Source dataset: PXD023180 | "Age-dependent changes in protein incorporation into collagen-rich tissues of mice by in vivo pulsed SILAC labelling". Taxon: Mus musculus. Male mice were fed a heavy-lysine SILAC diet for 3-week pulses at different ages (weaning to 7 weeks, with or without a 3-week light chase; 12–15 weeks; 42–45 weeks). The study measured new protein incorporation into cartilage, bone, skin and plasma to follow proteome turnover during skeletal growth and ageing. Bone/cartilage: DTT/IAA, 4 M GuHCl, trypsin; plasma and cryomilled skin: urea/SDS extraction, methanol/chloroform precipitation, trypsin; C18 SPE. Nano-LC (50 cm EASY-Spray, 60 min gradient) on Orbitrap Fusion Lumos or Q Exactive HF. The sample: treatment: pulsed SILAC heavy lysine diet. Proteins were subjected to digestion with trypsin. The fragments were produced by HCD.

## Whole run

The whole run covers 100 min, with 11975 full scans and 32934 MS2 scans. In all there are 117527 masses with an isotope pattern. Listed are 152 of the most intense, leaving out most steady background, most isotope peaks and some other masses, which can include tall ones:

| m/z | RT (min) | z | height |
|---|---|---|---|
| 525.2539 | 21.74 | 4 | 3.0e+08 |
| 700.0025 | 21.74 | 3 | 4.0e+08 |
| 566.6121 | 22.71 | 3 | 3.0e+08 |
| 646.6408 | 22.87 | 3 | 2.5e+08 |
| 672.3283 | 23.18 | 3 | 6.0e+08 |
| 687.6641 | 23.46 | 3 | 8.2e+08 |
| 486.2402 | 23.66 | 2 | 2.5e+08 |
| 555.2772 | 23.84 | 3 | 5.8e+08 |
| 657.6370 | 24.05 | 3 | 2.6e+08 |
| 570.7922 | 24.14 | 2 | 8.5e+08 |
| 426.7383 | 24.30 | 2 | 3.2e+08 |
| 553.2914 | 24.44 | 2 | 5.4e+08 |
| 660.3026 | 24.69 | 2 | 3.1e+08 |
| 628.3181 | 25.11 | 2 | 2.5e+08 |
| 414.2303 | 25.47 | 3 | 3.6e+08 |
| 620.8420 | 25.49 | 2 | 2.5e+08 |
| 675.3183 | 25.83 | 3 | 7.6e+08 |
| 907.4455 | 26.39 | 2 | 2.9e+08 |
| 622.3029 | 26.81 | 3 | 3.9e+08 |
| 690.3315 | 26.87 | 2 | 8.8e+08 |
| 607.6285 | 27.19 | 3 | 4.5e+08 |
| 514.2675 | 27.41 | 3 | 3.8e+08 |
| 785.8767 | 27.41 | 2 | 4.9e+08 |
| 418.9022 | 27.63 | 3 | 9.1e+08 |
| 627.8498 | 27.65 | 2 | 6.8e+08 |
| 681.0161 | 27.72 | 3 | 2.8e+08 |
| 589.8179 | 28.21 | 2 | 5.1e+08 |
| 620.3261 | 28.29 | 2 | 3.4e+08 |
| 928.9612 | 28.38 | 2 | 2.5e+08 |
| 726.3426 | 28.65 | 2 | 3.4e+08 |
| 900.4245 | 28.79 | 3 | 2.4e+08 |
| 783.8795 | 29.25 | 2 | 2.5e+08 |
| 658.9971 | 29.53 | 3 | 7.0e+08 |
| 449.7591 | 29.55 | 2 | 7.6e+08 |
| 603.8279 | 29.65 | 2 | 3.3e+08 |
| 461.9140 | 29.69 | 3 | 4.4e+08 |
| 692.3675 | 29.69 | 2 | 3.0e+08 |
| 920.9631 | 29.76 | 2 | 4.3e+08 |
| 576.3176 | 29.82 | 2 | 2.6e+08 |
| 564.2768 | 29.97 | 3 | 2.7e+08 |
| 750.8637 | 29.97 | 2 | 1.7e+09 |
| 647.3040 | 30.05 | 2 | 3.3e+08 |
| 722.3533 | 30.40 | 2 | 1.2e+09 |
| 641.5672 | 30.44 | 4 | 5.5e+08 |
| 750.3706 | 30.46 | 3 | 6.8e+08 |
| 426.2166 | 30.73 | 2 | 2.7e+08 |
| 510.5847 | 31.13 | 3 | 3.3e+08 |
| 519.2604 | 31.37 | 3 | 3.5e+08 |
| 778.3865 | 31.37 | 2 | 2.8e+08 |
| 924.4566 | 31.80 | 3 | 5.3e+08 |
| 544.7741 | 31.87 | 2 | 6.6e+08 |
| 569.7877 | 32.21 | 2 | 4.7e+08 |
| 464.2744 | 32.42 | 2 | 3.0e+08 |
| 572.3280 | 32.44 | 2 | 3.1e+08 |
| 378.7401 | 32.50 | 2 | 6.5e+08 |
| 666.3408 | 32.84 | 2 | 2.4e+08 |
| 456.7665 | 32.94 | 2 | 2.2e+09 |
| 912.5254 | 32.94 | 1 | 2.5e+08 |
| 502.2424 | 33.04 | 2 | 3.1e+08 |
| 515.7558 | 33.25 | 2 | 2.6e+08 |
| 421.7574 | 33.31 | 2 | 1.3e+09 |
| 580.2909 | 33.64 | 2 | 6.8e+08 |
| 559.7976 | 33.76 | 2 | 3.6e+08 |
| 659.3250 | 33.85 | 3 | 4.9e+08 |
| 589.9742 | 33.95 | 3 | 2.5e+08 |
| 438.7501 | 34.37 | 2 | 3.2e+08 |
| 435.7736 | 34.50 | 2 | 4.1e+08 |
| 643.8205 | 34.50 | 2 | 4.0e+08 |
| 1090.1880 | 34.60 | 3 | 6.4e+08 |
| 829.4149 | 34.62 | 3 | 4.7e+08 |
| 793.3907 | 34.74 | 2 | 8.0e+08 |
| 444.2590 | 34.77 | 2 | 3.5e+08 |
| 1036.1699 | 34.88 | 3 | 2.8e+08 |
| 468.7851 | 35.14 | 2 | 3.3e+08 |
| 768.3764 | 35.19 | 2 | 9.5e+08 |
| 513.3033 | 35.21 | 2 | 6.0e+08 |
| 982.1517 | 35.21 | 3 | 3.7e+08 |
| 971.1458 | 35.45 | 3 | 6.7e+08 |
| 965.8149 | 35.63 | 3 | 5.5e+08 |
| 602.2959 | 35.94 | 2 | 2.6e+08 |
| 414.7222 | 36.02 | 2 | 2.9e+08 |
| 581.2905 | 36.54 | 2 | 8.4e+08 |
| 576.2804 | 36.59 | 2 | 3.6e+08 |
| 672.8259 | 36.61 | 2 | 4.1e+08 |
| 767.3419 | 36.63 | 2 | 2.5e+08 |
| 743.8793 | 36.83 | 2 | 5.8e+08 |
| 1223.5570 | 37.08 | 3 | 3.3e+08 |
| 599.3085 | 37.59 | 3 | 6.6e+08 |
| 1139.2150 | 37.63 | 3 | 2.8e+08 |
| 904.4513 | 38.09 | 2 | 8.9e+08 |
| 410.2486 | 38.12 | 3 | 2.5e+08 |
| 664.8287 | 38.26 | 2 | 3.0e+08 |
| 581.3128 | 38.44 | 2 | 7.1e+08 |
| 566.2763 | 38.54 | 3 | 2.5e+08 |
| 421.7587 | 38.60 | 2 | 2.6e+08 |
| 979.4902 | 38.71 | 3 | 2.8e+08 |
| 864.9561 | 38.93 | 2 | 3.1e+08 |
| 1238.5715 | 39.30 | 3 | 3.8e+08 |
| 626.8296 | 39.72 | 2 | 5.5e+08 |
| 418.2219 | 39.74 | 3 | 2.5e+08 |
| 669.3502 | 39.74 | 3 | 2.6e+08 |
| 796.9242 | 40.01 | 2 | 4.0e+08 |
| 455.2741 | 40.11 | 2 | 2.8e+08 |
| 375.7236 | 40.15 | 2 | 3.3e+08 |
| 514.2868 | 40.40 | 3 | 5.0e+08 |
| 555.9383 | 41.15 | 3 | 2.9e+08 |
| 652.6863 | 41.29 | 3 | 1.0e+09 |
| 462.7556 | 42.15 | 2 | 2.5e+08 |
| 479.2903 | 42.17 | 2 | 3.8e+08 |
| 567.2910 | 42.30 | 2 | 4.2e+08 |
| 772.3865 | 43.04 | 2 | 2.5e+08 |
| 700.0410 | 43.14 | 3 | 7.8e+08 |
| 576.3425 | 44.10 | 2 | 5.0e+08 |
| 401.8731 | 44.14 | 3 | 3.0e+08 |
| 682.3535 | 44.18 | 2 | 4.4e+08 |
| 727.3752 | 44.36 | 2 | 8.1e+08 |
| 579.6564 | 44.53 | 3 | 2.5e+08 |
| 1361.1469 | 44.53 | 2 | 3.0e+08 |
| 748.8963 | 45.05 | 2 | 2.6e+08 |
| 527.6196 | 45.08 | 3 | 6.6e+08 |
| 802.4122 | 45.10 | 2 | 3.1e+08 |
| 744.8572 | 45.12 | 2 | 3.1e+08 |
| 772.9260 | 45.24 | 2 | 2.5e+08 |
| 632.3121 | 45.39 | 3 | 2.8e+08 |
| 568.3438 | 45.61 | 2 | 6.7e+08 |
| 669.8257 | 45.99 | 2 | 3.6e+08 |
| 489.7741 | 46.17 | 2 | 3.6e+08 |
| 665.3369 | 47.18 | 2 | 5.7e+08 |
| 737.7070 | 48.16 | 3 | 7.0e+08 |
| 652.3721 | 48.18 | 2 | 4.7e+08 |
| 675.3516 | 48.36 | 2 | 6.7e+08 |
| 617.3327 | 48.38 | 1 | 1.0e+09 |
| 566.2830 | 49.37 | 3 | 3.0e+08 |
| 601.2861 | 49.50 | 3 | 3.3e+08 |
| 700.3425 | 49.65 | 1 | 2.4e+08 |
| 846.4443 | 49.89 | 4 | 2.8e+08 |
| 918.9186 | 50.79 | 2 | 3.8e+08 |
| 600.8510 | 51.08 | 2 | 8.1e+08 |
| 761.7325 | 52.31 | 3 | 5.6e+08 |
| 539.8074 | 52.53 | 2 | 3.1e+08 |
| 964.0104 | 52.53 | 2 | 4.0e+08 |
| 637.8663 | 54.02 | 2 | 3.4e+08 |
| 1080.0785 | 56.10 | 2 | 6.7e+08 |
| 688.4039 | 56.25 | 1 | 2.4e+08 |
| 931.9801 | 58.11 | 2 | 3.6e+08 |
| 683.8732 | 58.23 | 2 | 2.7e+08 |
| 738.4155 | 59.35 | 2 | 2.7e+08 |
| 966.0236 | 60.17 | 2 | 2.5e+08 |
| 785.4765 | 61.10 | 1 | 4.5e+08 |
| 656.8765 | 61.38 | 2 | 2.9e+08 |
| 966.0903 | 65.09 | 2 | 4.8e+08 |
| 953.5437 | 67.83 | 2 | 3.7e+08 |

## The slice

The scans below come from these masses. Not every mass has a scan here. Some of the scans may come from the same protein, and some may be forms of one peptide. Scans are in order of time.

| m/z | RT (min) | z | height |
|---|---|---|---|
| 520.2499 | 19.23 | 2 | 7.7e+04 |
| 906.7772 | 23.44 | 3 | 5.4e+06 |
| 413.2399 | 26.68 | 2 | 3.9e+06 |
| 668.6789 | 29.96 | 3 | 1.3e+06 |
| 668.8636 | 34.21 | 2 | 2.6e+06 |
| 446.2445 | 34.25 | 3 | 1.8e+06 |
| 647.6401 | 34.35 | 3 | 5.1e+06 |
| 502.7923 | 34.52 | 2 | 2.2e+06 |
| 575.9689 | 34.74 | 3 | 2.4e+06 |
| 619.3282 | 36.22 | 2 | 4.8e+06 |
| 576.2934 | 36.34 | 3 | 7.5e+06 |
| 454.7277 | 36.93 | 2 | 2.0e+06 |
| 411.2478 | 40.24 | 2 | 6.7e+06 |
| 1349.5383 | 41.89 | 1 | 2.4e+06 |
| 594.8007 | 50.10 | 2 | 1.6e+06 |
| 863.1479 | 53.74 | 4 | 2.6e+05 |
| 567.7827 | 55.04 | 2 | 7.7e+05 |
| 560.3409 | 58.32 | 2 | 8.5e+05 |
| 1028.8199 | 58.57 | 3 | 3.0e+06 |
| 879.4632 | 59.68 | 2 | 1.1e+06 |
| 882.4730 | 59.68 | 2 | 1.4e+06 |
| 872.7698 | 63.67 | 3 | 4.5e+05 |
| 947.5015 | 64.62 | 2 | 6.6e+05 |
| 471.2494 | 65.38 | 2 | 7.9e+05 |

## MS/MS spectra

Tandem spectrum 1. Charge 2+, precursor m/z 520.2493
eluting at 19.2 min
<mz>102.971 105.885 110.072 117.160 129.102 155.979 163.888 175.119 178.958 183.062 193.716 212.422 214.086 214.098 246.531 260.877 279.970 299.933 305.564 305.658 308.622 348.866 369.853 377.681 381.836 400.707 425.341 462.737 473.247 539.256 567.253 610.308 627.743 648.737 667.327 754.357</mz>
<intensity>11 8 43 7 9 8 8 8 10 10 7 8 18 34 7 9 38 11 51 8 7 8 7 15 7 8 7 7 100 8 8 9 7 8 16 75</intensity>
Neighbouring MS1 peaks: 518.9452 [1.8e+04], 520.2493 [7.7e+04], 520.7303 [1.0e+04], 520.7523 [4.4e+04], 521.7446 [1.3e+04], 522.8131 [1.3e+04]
Match: DGISGHP[Oxidation]GQR (prob. 0.70)
From: Collagen type V alpha 3 chain (Col5a3, Q9JLI2), if the peptide is right
Marked peaks:
m/z 110.072: immonium H
m/z 175.119: y1
m/z 305.658: y5^2+
m/z 377.681: y7^2+
m/z 462.737: y9^2+
m/z 473.247: y4
m/z 539.256: a6
m/z 567.253: b6
m/z 610.308: y5
m/z 667.327: y6
m/z 754.357: y7

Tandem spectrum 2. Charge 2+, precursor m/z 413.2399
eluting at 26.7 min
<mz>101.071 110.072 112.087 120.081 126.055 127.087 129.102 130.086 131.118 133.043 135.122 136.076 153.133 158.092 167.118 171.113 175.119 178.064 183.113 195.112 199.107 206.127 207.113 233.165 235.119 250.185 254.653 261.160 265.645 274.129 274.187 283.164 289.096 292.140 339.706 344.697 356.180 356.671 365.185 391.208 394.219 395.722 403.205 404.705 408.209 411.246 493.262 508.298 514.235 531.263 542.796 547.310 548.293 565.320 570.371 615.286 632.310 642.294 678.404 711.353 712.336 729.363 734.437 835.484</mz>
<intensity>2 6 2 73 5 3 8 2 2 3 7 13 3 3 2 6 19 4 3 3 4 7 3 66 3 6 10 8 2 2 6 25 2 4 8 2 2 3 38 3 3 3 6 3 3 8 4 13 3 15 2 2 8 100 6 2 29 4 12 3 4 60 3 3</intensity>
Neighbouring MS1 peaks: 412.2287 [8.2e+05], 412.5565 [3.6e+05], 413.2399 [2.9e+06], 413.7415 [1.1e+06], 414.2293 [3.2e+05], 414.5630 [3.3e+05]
Match: FIGPHVR (prob. 0.99)
From: ABI family member 3 binding protein (Abi3bp, A0A338P6S8)
Marked peaks:
m/z 110.072: immonium H
m/z 112.087: immonium R-17
m/z 120.081: immonium F
m/z 158.092: y1-17
m/z 171.113: internal IG
m/z 175.119: y1
m/z 233.165: a2
m/z 235.119: internal PH
m/z 254.653: y4^2+
m/z 261.160: b2
m/z 274.187: y2
m/z 283.164: y5^2+
m/z 292.140: internal GPH
m/z 339.706: y6^2+
m/z 391.208: internal GPHV
m/z 394.219: y3-17
m/z 411.246: y3
m/z 508.298: y4
m/z 548.293: y5-17
m/z 565.320: y5
m/z 678.404: y6

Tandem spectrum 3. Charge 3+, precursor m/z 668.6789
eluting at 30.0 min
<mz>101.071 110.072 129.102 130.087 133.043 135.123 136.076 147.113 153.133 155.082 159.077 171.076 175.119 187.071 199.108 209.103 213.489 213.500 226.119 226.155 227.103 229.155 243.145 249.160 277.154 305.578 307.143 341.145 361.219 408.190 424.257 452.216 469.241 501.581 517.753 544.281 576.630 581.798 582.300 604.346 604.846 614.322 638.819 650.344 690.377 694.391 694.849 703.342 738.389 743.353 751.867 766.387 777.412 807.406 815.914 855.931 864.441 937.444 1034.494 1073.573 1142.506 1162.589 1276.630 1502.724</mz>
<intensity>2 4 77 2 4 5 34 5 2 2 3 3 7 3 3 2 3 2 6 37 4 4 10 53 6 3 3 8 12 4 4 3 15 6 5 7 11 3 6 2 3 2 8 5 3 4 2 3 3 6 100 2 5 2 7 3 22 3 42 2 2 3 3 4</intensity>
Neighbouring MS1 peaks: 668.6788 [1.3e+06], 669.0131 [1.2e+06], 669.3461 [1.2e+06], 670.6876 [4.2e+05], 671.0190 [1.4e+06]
Match: YIPKPENKPC[Carbamidomethyl]SITDSVR (prob. 0.99)
From: ABI family member 3 binding protein (Abi3bp, A0A338P6S8)
Marked peaks:
m/z 133.043: immonium C(cam)
m/z 136.076: immonium Y
m/z 175.119: y1
m/z 199.108: internal PE-28
m/z 226.155: internal PK
m/z 227.103: internal PE
m/z 243.145: b4-17^2+
m/z 249.160: a2
m/z 277.154: b2
m/z 341.145: internal PEN
m/z 361.219: y3
m/z 469.241: internal KPEN
m/z 517.753: y9^2+
m/z 544.281: y14^3+
m/z 576.630: y15^3+
m/z 581.798: y10^2+
m/z 614.322: y16^3+
m/z 638.819: y11^2+
m/z 690.377: y6
m/z 694.391: internal PKPENK
m/z 703.342: y12^2+
m/z 743.353: y13-17^2+
m/z 751.867: y13^2+
m/z 777.412: y7
m/z 807.406: y14-17^2+
m/z 815.914: y14^2+
m/z 855.931: y15-17^2+
m/z 864.441: y15^2+
m/z 937.444: y8
m/z 1034.494: y9
m/z 1162.589: y10
m/z 1276.630: y11
m/z 1502.724: y13

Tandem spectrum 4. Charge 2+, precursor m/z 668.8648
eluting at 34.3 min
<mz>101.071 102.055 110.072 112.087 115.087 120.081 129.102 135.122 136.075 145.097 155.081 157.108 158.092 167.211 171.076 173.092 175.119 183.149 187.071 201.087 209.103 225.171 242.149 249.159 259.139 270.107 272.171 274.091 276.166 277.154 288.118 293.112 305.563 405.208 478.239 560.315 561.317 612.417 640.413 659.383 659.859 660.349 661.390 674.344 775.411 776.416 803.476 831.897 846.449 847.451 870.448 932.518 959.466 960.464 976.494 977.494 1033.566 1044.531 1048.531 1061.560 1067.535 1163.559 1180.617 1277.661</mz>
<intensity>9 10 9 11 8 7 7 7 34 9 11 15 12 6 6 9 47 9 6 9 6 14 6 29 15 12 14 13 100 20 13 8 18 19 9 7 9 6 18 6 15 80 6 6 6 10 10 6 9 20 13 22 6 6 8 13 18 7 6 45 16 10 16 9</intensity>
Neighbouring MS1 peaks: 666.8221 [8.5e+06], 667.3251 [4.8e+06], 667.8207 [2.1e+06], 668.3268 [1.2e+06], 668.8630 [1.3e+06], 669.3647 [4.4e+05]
Match: RISGLIYEETR (prob. 0.99)
From: Histone H4 (H4c1, P62806)
Marked peaks:
m/z 102.055: immonium E
m/z 112.087: immonium R-17
m/z 136.075: immonium Y
m/z 157.108: y1-18
m/z 158.092: y1-17
m/z 175.119: y1
m/z 249.159: internal IY-28
m/z 259.139: y2-17
m/z 276.166: y2
m/z 277.154: internal IY
m/z 293.112: internal YE
m/z 405.208: y3
m/z 612.417: a6
m/z 640.413: b6
m/z 659.859: precursor-18^2+
m/z 660.349: precursor-17^2+
m/z 803.476: b7
m/z 932.518: b8
m/z 1033.566: a9
m/z 1044.531: b9-17
m/z 1061.560: b9
m/z 1067.535: y9
m/z 1180.617: y10

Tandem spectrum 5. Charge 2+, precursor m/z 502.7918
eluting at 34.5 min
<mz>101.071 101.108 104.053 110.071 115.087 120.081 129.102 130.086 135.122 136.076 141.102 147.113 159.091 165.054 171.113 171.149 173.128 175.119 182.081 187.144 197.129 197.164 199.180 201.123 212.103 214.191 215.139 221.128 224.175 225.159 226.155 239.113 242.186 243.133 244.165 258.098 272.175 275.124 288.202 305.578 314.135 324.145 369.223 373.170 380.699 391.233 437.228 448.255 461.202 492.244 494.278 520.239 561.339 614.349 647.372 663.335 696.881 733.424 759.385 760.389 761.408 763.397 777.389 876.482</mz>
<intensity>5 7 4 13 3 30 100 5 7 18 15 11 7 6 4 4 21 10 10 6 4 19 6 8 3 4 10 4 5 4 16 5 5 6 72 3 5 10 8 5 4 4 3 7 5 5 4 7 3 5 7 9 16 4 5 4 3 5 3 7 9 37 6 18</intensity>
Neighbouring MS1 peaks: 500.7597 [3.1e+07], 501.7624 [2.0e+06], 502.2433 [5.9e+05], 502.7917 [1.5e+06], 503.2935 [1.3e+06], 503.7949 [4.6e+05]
Match: KISDLGFPK (prob. 0.99)
From: Collagenase 3 (Mmp13, P33435)
Marked peaks:
m/z 101.108: a1
m/z 120.081: immonium F
m/z 129.102: y1-18
m/z 130.086: y1-17
m/z 147.113: y1
m/z 214.191: a2
m/z 224.175: b2-18
m/z 225.159: b2-17
m/z 226.155: y2-18
m/z 242.186: b2
m/z 244.165: y2
m/z 373.170: internal SDLG
m/z 391.233: y3
m/z 448.255: y4
m/z 494.278: precursor-17^2+
m/z 561.339: y5
m/z 614.349: b6
m/z 763.397: y7
m/z 876.482: y8

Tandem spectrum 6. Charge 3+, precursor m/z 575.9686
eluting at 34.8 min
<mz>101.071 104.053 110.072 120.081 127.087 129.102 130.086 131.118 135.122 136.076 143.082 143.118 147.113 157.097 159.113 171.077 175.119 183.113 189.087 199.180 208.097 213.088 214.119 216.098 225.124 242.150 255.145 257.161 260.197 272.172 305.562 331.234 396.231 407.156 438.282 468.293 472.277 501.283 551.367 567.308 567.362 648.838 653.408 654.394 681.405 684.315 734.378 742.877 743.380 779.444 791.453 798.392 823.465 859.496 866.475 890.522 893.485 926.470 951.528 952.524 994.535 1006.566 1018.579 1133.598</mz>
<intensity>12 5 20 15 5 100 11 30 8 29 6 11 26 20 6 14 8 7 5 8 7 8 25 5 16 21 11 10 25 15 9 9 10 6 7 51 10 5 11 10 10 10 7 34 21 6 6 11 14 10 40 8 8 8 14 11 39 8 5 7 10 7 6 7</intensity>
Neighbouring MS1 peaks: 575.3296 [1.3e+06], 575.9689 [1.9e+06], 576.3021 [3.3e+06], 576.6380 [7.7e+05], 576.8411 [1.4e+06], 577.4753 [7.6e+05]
Match: IQSTYDQVHSVPVPR (prob. 0.99)
From: ABI family member 3 binding protein (Abi3bp, A0A338P6S8)
Marked peaks:
m/z 101.071: immonium Q
m/z 110.072: immonium H
m/z 136.076: immonium Y
m/z 175.119: y1
m/z 225.124: b2-17
m/z 242.150: b2
m/z 255.145: y2-17
m/z 272.172: y2
m/z 396.231: y7^2+
m/z 407.156: internal YDQ
m/z 468.293: y4
m/z 501.283: y9-17^2+
m/z 567.308: y10^2+
m/z 567.362: y5
m/z 648.838: y11^2+
m/z 654.394: y6
m/z 742.877: y13^2+
m/z 743.380: y13^2+ isotope
m/z 791.453: y7
m/z 798.392: y14-17^2+
m/z 890.522: y8
m/z 1018.579: y9
m/z 1133.598: y10

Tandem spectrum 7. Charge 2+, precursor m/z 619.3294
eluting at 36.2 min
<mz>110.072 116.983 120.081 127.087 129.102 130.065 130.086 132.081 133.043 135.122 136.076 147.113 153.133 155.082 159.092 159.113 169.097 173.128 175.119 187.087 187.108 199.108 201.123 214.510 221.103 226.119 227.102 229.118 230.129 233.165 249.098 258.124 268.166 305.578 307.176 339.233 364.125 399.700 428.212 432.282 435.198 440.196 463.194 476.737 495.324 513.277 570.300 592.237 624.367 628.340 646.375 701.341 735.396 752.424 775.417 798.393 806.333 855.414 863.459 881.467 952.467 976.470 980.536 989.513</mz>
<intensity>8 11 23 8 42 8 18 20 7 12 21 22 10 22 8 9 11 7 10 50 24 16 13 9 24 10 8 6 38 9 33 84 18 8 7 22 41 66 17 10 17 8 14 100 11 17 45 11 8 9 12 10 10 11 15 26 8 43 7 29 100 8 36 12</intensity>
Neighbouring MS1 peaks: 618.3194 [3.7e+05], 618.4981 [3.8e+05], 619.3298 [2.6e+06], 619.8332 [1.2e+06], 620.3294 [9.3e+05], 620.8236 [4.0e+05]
Match: AWVEQEGVSVK[Label:13C(6)] (prob. 0.99)
From: Annexin A8 (Anxa8, O35640)
Marked peaks:
m/z 135.122: y1-18
m/z 153.133: y1
m/z 159.092: immonium W
m/z 230.129: a2
m/z 258.124: b2
m/z 339.233: y3
m/z 495.324: y5
m/z 624.367: y6
m/z 735.396: y7-17
m/z 752.424: y7
m/z 863.459: y8-18
m/z 881.467: y8
m/z 980.536: y9

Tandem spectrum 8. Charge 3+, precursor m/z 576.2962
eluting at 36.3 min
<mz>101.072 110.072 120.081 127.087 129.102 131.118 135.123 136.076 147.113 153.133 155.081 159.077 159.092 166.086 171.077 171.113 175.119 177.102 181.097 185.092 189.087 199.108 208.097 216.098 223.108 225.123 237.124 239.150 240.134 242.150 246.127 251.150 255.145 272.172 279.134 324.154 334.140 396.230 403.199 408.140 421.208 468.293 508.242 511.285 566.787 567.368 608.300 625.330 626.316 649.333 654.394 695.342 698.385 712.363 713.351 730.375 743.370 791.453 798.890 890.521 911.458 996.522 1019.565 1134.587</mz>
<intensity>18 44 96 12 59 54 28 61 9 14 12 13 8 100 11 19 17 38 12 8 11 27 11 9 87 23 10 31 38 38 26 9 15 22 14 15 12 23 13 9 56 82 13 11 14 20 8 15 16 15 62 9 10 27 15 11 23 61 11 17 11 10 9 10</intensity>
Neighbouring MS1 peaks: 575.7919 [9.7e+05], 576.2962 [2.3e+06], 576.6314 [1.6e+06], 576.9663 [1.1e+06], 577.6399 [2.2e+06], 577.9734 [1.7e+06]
Against scan 6, the neutral mass is about 0.98 Da heavier. Recurring here: scan 6's b2, y1, y2, y4, y6, y7, y7^2+ and y8. Moved by the same mass, divided by the ion's charge: scan 6's y9 to 1019.565, y10 to 1134.587, y11^2+ to 649.333, y13^2+ to 743.370.
Match: IQSTYDQ[Deamidated]VHSVPVPR (prob. 0.99)
From: ABI family member 3 binding protein (Abi3bp, A0A338P6S8)
Marked peaks:
m/z 101.072: immonium Q
m/z 110.072: immonium H
m/z 136.076: immonium Y
m/z 175.119: y1
m/z 225.123: b2-17
m/z 242.150: b2
m/z 255.145: y2-17
m/z 272.172: y2
m/z 396.230: y7^2+
m/z 408.140: internal YDQ[Deamidated]
m/z 468.293: y4
m/z 649.333: y11^2+
m/z 654.394: y6
m/z 743.370: y13^2+
m/z 791.453: y7
m/z 798.890: y14-17^2+
m/z 890.521: y8
m/z 1019.565: y9
m/z 1134.587: y10

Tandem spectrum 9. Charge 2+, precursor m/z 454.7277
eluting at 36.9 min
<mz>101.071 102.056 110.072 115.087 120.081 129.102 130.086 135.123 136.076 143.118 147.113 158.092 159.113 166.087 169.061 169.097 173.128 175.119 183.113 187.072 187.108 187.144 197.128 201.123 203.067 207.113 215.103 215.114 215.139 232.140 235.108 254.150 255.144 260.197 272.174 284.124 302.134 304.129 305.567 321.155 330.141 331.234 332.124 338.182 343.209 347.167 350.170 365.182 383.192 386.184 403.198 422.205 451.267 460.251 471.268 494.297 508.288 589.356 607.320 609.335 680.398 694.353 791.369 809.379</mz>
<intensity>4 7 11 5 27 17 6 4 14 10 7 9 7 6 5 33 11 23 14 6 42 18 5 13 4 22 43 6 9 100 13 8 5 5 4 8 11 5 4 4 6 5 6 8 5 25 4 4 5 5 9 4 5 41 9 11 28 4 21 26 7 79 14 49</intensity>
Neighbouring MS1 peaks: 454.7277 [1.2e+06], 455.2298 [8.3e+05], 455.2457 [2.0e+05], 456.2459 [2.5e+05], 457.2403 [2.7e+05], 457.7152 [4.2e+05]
Match: VDSFLDGR (prob. 0.99)
From: ABI family member 3 binding protein (Abi3bp, A0A338P6S8)
Marked peaks:
m/z 120.081: immonium F
m/z 158.092: y1-17
m/z 175.119: y1
m/z 187.108: a2
m/z 203.067: internal DS
m/z 207.113: internal SF-28
m/z 215.103: b2
m/z 215.114: y2-17
m/z 232.140: y2
m/z 235.108: internal SF
m/z 284.124: b3-18
m/z 302.134: b3
m/z 330.141: y3-17
m/z 347.167: y3
m/z 460.251: y4
m/z 607.320: y5
m/z 694.353: y6
m/z 791.369: y7-18
m/z 809.379: y7

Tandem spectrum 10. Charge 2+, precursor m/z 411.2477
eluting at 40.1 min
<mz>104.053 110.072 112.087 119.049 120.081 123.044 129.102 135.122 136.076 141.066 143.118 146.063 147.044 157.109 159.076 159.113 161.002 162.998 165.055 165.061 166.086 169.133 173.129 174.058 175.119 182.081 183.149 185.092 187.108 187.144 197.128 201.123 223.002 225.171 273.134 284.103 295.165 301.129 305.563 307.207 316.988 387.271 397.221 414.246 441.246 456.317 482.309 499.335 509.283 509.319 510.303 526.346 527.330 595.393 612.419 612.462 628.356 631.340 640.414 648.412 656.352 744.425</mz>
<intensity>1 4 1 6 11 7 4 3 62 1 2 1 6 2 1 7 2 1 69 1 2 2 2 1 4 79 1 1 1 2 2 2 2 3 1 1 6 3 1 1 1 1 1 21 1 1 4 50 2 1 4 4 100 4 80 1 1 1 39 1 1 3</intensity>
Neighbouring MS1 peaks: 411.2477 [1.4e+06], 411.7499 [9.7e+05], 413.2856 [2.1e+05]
Match: RISGLIY (prob. 0.75)
From: Histone H4 (H4c1, P62806), if the peptide is right
Marked peaks:
m/z 112.087: immonium R-17
m/z 136.076: immonium Y
m/z 173.129: internal IS-28
m/z 182.081: y1
m/z 201.123: internal IS
m/z 295.165: y2
m/z 397.221: b4-17
m/z 414.246: b4
m/z 499.335: a5
m/z 509.319: b5-18
m/z 510.303: b5-17
m/z 527.330: b5
m/z 612.419: a6
m/z 640.414: b6

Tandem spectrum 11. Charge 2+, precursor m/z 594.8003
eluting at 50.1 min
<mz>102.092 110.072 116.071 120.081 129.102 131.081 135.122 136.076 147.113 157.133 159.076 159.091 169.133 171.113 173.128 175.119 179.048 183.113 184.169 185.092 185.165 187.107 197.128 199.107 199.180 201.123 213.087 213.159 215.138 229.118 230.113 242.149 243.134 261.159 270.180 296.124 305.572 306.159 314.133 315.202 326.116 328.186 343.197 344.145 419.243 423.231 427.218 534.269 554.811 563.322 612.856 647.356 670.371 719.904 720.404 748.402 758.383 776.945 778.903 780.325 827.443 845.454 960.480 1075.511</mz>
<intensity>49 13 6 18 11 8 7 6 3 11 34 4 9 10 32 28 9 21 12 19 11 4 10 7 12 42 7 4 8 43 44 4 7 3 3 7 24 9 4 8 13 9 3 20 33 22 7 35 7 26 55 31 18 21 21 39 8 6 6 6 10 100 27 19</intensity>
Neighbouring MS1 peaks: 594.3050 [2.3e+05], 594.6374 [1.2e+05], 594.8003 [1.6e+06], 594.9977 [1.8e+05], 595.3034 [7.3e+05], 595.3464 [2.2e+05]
Match: LDDPTLDIMR (prob. 0.99)
From: Collagenase 3 (Mmp13, P33435)
Marked peaks:
m/z 171.113: internal PT-28
m/z 175.119: y1
m/z 185.092: internal DP-28
m/z 197.128: internal TL-18
m/z 199.107: internal PT
m/z 201.123: a2
m/z 213.087: internal DP
m/z 215.138: internal TL
m/z 229.118: b2
m/z 296.124: internal DPT-18
m/z 306.159: y2
m/z 314.133: internal DPT
m/z 344.145: b3
m/z 419.243: y3
m/z 423.231: y7^2+
m/z 427.218: internal DPTL
m/z 534.269: y4
m/z 647.356: y5
m/z 748.402: y6
m/z 827.443: y7-18
m/z 845.454: y7
m/z 960.480: y8
m/z 1075.511: y9

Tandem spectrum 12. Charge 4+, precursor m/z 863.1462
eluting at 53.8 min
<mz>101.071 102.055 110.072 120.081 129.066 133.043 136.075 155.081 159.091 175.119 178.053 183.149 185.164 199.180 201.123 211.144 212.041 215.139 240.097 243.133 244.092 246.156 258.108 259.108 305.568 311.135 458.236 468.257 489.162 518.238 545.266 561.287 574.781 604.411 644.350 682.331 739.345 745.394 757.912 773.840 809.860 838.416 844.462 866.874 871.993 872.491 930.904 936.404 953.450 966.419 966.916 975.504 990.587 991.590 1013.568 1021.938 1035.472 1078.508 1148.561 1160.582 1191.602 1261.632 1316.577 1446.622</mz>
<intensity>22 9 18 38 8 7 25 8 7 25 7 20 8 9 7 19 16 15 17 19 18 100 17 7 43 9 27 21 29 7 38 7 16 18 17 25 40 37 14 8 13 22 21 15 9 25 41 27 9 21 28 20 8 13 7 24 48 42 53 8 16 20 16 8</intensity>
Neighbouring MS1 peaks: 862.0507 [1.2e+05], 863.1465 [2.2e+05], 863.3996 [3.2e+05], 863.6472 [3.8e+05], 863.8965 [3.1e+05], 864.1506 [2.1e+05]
Match: LSEHPGGEEVLLEQAGADATESFEDVGHSPDAR (prob. 0.99)
From: Cytochrome b5 type B (Cyb5b, Q9CQX2)
Marked peaks:
m/z 101.071: immonium Q
m/z 102.055: immonium E
m/z 110.072: immonium H
m/z 120.081: immonium F
m/z 129.066: internal AG
m/z 155.081: internal PG
m/z 175.119: y1
m/z 201.123: b2
m/z 215.139: internal LE-28
m/z 240.097: internal EQ-18
m/z 243.133: internal LE
m/z 244.092: internal GGE
m/z 246.156: y2
m/z 258.108: internal EQ
m/z 458.236: y4
m/z 518.238: b10^2+
m/z 545.266: y5
m/z 574.781: b11^2+
m/z 682.331: y6
m/z 739.345: y7
m/z 773.840: y14^2+
m/z 838.416: y8
m/z 866.874: y16^2+
m/z 930.904: y18^2+
m/z 936.404: b9
m/z 953.450: y9
m/z 966.419: y19^2+
m/z 966.916: y19^2+ isotope
m/z 1021.938: y20-17^2+
m/z 1035.472: b10
m/z 1148.561: b11
m/z 1261.632: b12
m/z 1316.577: y12

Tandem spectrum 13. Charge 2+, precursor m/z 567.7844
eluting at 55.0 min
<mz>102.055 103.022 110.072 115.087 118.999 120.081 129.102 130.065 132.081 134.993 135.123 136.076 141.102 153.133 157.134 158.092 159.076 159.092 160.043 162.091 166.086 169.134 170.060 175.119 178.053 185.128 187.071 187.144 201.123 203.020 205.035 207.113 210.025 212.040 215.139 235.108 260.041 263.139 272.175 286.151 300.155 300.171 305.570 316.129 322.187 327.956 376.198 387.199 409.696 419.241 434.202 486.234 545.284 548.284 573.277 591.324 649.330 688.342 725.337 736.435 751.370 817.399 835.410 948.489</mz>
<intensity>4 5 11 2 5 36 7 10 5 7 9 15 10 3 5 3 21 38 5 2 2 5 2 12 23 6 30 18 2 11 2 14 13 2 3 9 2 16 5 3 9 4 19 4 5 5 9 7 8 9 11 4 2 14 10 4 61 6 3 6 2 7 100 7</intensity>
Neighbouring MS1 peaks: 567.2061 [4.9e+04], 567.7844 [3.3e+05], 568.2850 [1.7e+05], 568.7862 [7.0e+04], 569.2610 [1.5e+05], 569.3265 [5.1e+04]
Match: DAIWTERPF (prob. 0.99)
From: ABI family member 3 binding protein (Abi3bp, A0A338P6S8)
Marked peaks:
m/z 102.055: immonium E
m/z 120.081: immonium F
m/z 157.134: internal AI-28
m/z 159.076: a2
m/z 159.092: immonium W
m/z 166.086: y1
m/z 185.128: internal AI
m/z 187.071: b2
m/z 263.139: y2
m/z 272.175: internal IW-28
m/z 286.151: internal ER
m/z 300.155: b3
m/z 300.171: internal IW
m/z 387.199: internal TER
m/z 409.696: y6-17^2+
m/z 419.241: y3
m/z 486.234: b4
m/z 548.284: y4
m/z 573.277: internal WTER
m/z 649.330: y5
m/z 817.399: y6-18
m/z 835.410: y6
m/z 948.489: y7

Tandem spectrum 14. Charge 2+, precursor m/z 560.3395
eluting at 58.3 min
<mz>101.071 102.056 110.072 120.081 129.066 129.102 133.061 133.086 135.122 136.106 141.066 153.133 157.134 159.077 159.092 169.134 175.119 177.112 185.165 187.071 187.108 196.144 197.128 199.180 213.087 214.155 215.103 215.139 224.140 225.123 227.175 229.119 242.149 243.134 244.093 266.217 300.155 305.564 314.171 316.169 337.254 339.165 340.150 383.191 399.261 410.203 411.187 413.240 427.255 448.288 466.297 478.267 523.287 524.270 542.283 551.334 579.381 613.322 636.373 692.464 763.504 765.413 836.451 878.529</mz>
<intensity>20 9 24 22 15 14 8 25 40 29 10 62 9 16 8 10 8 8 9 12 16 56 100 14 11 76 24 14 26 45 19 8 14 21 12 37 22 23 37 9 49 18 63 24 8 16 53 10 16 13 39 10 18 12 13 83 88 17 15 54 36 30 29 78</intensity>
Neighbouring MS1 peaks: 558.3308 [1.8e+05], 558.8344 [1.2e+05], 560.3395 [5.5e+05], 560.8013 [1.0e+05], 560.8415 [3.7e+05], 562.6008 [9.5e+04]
Match: QLDALLEALK[Label:13C(6)] (prob. 0.99)
From: Laminin subunit beta-2 (Lamb2, Q61292)
Marked peaks:
m/z 101.071: a1
m/z 102.056: immonium E
m/z 135.122: y1-18
m/z 136.106: y1-17
m/z 153.133: y1
m/z 159.077: internal DA-28
m/z 187.071: internal DA
m/z 199.180: internal LL-28
m/z 214.155: a2
m/z 215.139: internal LE-28
m/z 224.140: b2-18
m/z 225.123: b2-17
m/z 227.175: internal LL
m/z 229.119: internal LD
m/z 242.149: b2
m/z 243.134: internal LE
m/z 266.217: y2
m/z 300.155: internal LDA
m/z 314.171: internal LEA
m/z 337.254: y3
m/z 339.165: b3-18
m/z 340.150: b3-17
m/z 410.203: b4-18
m/z 411.187: b4-17
m/z 413.240: internal LDAL
m/z 427.255: internal ALLE
m/z 448.288: y4-18
m/z 466.297: y4
m/z 523.287: b5-18
m/z 524.270: b5-17
m/z 551.334: precursor-18^2+
m/z 579.381: y5
m/z 636.373: b6-18
m/z 692.464: y6
m/z 763.504: y7
m/z 765.413: b7-18
m/z 836.451: b8-18
m/z 878.529: y8

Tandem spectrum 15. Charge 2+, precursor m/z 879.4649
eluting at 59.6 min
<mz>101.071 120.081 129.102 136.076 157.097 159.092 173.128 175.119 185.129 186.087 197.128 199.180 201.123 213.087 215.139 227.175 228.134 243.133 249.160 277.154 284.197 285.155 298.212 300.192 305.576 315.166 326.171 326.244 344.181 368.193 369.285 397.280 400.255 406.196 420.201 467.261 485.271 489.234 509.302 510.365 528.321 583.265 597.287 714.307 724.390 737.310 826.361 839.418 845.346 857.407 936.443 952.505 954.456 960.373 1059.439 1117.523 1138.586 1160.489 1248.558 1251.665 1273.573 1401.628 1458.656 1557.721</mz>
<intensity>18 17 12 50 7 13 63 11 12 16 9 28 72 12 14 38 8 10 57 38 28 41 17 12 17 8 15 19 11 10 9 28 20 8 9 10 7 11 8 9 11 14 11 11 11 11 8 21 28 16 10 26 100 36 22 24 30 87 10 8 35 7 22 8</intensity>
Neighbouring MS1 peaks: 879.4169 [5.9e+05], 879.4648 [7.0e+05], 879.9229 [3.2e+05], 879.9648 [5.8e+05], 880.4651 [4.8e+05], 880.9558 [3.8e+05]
Match: LIVALMYPPYSYEAK (prob. 0.99)
From: Annexin A8 (Anxa8, O35640)
Marked peaks:
m/z 129.102: y1-18
m/z 136.076: immonium Y
m/z 199.180: a2
m/z 201.123: y2-17
m/z 227.175: b2
m/z 284.197: internal IVA
m/z 326.244: b3
m/z 369.285: a4
m/z 397.280: b4
m/z 420.201: y7-18^2+
m/z 510.365: b5
m/z 597.287: y5
m/z 737.310: internal PPYSYE
m/z 857.407: y7
m/z 936.443: y8-18
m/z 954.456: y8
m/z 1117.523: y9
m/z 1248.558: y10

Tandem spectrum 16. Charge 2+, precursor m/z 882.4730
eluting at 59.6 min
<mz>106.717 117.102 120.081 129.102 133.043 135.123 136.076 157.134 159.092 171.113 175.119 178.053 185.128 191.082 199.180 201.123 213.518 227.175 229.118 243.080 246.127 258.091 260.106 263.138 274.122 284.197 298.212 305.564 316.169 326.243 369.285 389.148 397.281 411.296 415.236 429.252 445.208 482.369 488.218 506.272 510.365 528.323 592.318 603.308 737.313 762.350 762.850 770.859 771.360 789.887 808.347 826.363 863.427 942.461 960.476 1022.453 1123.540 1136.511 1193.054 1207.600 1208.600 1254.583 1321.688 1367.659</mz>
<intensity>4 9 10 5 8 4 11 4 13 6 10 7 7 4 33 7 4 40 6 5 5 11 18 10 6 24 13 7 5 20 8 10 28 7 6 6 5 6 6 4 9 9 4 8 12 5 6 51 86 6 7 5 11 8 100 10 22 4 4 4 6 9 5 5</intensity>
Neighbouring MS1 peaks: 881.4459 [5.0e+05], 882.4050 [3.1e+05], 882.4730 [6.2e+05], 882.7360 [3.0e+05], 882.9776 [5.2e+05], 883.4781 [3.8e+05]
Against scan 15, the neutral mass is about 6.02 Da heavier. Shared peaks include scan 15's b2, b3, b4 and b5. Shifted by that mass: that scan's y5 to 603.308, y7 to 863.427, y8 to 960.476, y9 to 1123.540, y10 to 1254.583.
Match: LIVALMYPPYSYEAK[Label:13C(6)] (prob. 0.99)
From: Annexin A8 (Anxa8, O35640)
Marked peaks:
m/z 135.123: y1-18
m/z 136.076: immonium Y
m/z 199.180: a2
m/z 227.175: b2
m/z 284.197: internal IVA
m/z 316.169: internal ALM
m/z 326.243: b3
m/z 369.285: a4
m/z 397.281: b4
m/z 415.236: internal VALM
m/z 445.208: internal PPYS
m/z 482.369: a5
m/z 510.365: b5
m/z 603.308: y5
m/z 737.313: internal PPYSYE
m/z 863.427: y7
m/z 942.461: y8-18
m/z 960.476: y8
m/z 1123.540: y9
m/z 1254.583: y10
m/z 1367.659: y11

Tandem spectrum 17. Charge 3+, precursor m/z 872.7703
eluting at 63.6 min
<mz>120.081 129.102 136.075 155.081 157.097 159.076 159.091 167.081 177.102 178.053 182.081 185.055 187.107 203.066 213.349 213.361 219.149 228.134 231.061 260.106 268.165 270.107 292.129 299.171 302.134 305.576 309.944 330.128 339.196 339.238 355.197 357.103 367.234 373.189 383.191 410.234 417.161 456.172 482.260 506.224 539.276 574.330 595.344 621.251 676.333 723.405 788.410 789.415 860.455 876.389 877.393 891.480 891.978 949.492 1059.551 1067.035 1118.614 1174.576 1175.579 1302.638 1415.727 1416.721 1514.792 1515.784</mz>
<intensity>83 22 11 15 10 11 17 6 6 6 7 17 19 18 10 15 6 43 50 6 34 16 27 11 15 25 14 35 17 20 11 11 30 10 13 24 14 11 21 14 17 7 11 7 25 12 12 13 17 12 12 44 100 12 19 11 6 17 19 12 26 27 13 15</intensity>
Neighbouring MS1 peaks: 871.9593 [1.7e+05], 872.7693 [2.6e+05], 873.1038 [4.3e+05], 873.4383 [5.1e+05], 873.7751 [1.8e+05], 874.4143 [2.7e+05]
Match: DDVSGFVDPGLVLQDAQALHEAGEK[Label:13C(6)] (prob. 0.99)
From: Annexin A8 (Anxa8, O35640)
Marked peaks:
m/z 120.081: immonium F
m/z 203.066: a2
m/z 231.061: b2
m/z 268.165: internal PGL
m/z 270.107: internal DPG
m/z 292.129: internal SGF
m/z 302.134: a3
m/z 330.128: b3
m/z 339.196: y3
m/z 367.234: internal PGLV
m/z 383.191: internal DPGL
m/z 410.234: y4
m/z 417.161: b4
m/z 456.172: b5-18
m/z 539.276: y5
m/z 621.251: b6
m/z 676.333: y6
m/z 789.415: y7
m/z 860.455: y8
m/z 891.480: y17^2+
m/z 1059.551: y10
m/z 1174.576: y11
m/z 1175.579: y11 isotope
m/z 1302.638: y12
m/z 1415.727: y13
m/z 1416.721: y13 isotope
m/z 1514.792: y14
m/z 1515.784: y14 isotope

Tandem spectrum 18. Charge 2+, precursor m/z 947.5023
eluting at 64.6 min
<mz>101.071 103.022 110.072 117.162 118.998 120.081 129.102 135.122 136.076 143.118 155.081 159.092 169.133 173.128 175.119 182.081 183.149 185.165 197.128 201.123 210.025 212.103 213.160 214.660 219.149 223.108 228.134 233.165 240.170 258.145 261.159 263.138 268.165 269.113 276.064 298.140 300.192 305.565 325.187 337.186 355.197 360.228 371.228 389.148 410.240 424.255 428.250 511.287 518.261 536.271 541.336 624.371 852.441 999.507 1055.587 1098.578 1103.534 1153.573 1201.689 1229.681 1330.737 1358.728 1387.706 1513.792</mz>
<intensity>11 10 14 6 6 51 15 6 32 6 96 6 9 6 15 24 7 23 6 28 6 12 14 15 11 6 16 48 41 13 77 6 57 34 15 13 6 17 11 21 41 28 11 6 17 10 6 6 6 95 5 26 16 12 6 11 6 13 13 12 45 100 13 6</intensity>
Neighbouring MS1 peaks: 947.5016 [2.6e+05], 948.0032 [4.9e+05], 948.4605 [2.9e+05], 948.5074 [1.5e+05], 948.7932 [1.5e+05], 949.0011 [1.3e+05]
Match: FLVFPRPVC[Carbamidomethyl]LEPGISY (prob. 0.90)
From: Laminin subunit beta-2 (Lamb2, Q61292)
Marked peaks:
m/z 120.081: immonium F
m/z 136.076: immonium Y
m/z 155.081: internal PG
m/z 169.133: internal PV-28
m/z 173.128: internal IS-28
m/z 182.081: y1
m/z 185.165: internal LV-28
m/z 197.128: internal PV
m/z 201.123: internal IS
m/z 213.160: internal LV
m/z 233.165: a2
m/z 258.145: internal GIS
m/z 261.159: b2
m/z 268.165: internal PGI
m/z 269.113: y2
m/z 355.197: internal PGIS
m/z 360.228: b3
m/z 518.261: y5-18
m/z 536.271: y5
m/z 1201.689: a10
m/z 1229.681: b10
m/z 1330.737: a11
m/z 1358.728: b11
m/z 1387.706: y12

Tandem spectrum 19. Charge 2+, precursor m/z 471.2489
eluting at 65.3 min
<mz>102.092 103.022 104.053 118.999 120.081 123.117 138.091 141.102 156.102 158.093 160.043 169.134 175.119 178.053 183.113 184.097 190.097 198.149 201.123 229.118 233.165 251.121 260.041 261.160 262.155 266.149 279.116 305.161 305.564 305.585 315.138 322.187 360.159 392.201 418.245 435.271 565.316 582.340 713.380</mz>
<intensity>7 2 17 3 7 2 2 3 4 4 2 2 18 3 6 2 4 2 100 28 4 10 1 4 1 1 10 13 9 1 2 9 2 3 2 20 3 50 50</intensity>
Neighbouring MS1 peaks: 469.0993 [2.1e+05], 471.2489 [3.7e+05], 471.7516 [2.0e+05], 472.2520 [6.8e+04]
Match: DLMFIFR (prob. 0.98)
From: Collagenase 3 (Mmp13, P33435) (or a close relative)
Marked peaks:
m/z 104.053: immonium M
m/z 120.081: immonium F
m/z 158.093: y1-17
m/z 175.119: y1
m/z 201.123: a2
m/z 229.118: b2
m/z 233.165: internal FI-28
m/z 251.121: internal MF-28
m/z 261.160: internal FI
m/z 279.116: internal MF
m/z 305.161: y2-17
m/z 322.187: y2
m/z 360.159: b3
m/z 392.201: internal LMF
m/z 418.245: y3-17
m/z 435.271: y3
m/z 565.316: y4-17
m/z 582.340: y4
m/z 713.380: y5

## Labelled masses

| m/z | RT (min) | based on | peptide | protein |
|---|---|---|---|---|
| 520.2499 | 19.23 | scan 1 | DGISGHP[Oxidation]GQR (uncertain) | Col5a3, if the peptide is right |
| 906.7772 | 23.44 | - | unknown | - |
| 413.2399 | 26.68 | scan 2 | FIGPHVR | Abi3bp |
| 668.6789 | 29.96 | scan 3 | YIPKPENKPC[Carbamidomethyl]SITDSVR | Abi3bp |
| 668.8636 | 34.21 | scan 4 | RISGLIYEETR | H4c1 |
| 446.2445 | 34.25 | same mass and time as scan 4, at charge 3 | RISGLIYEETR | H4c1 |
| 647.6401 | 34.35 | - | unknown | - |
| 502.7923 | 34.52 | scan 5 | KISDLGFPK | Mmp13 |
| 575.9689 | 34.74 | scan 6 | IQSTYDQVHSVPVPR | Abi3bp |
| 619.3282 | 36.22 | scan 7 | AWVEQEGVSVK[Label:13C(6)] | Anxa8 |
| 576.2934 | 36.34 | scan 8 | IQSTYDQ[Deamidated]VHSVPVPR | Abi3bp |
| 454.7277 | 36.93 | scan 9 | VDSFLDGR | Abi3bp |
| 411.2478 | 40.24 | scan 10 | RISGLIY (uncertain) | H4c1, if the peptide is right |
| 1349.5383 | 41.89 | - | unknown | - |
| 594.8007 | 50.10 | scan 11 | LDDPTLDIMR | Mmp13 |
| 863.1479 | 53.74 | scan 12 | LSEHPGGEEVLLEQAGADATESFEDVGHSPDAR | Cyb5b |
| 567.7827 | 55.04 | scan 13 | DAIWTERPF | Abi3bp |
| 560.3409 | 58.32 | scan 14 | QLDALLEALK[Label:13C(6)] | Lamb2 |
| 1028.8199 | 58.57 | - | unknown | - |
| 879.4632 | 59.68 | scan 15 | LIVALMYPPYSYEAK | Anxa8 |
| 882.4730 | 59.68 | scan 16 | LIVALMYPPYSYEAK[Label:13C(6)] | Anxa8 |
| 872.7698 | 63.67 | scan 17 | DDVSGFVDPGLVLQDAQALHEAGEK[Label:13C(6)] | Anxa8 |
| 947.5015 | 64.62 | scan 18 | FLVFPRPVC[Carbamidomethyl]LEPGISY | Lamb2 |
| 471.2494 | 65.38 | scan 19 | DLMFIFR | Mmp13 (or a close relative) |

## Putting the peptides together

- Scans 2, 3, 6, 8, 9 and 13: 5 peptides of ABI family member 3 binding protein (Abi3bp, A0A338P6S8). These scans cover residues 223-237, 1360-1383, 1508-1516 and 1578-1585 of its 1637 residues.
- Scans 5, 11 and 19: 3 peptides of Collagenase 3 (Mmp13, P33435). These scans cover residues 84-93, 345-351 and 370-378 of its 472 residues. 1 of the peptides could also come from a close relative.
- Scans 7, 15, 16 and 17: 3 peptides of Annexin A8 (Anxa8, O35640). These scans cover residues 6-16, 86-100 and 168-192 of its 327 residues.
- Scans 14 and 18: 2 peptides of Laminin subunit beta-2 (Lamb2, Q61292). These scans cover residues 677-692 and 1663-1672 of its 1799 residues.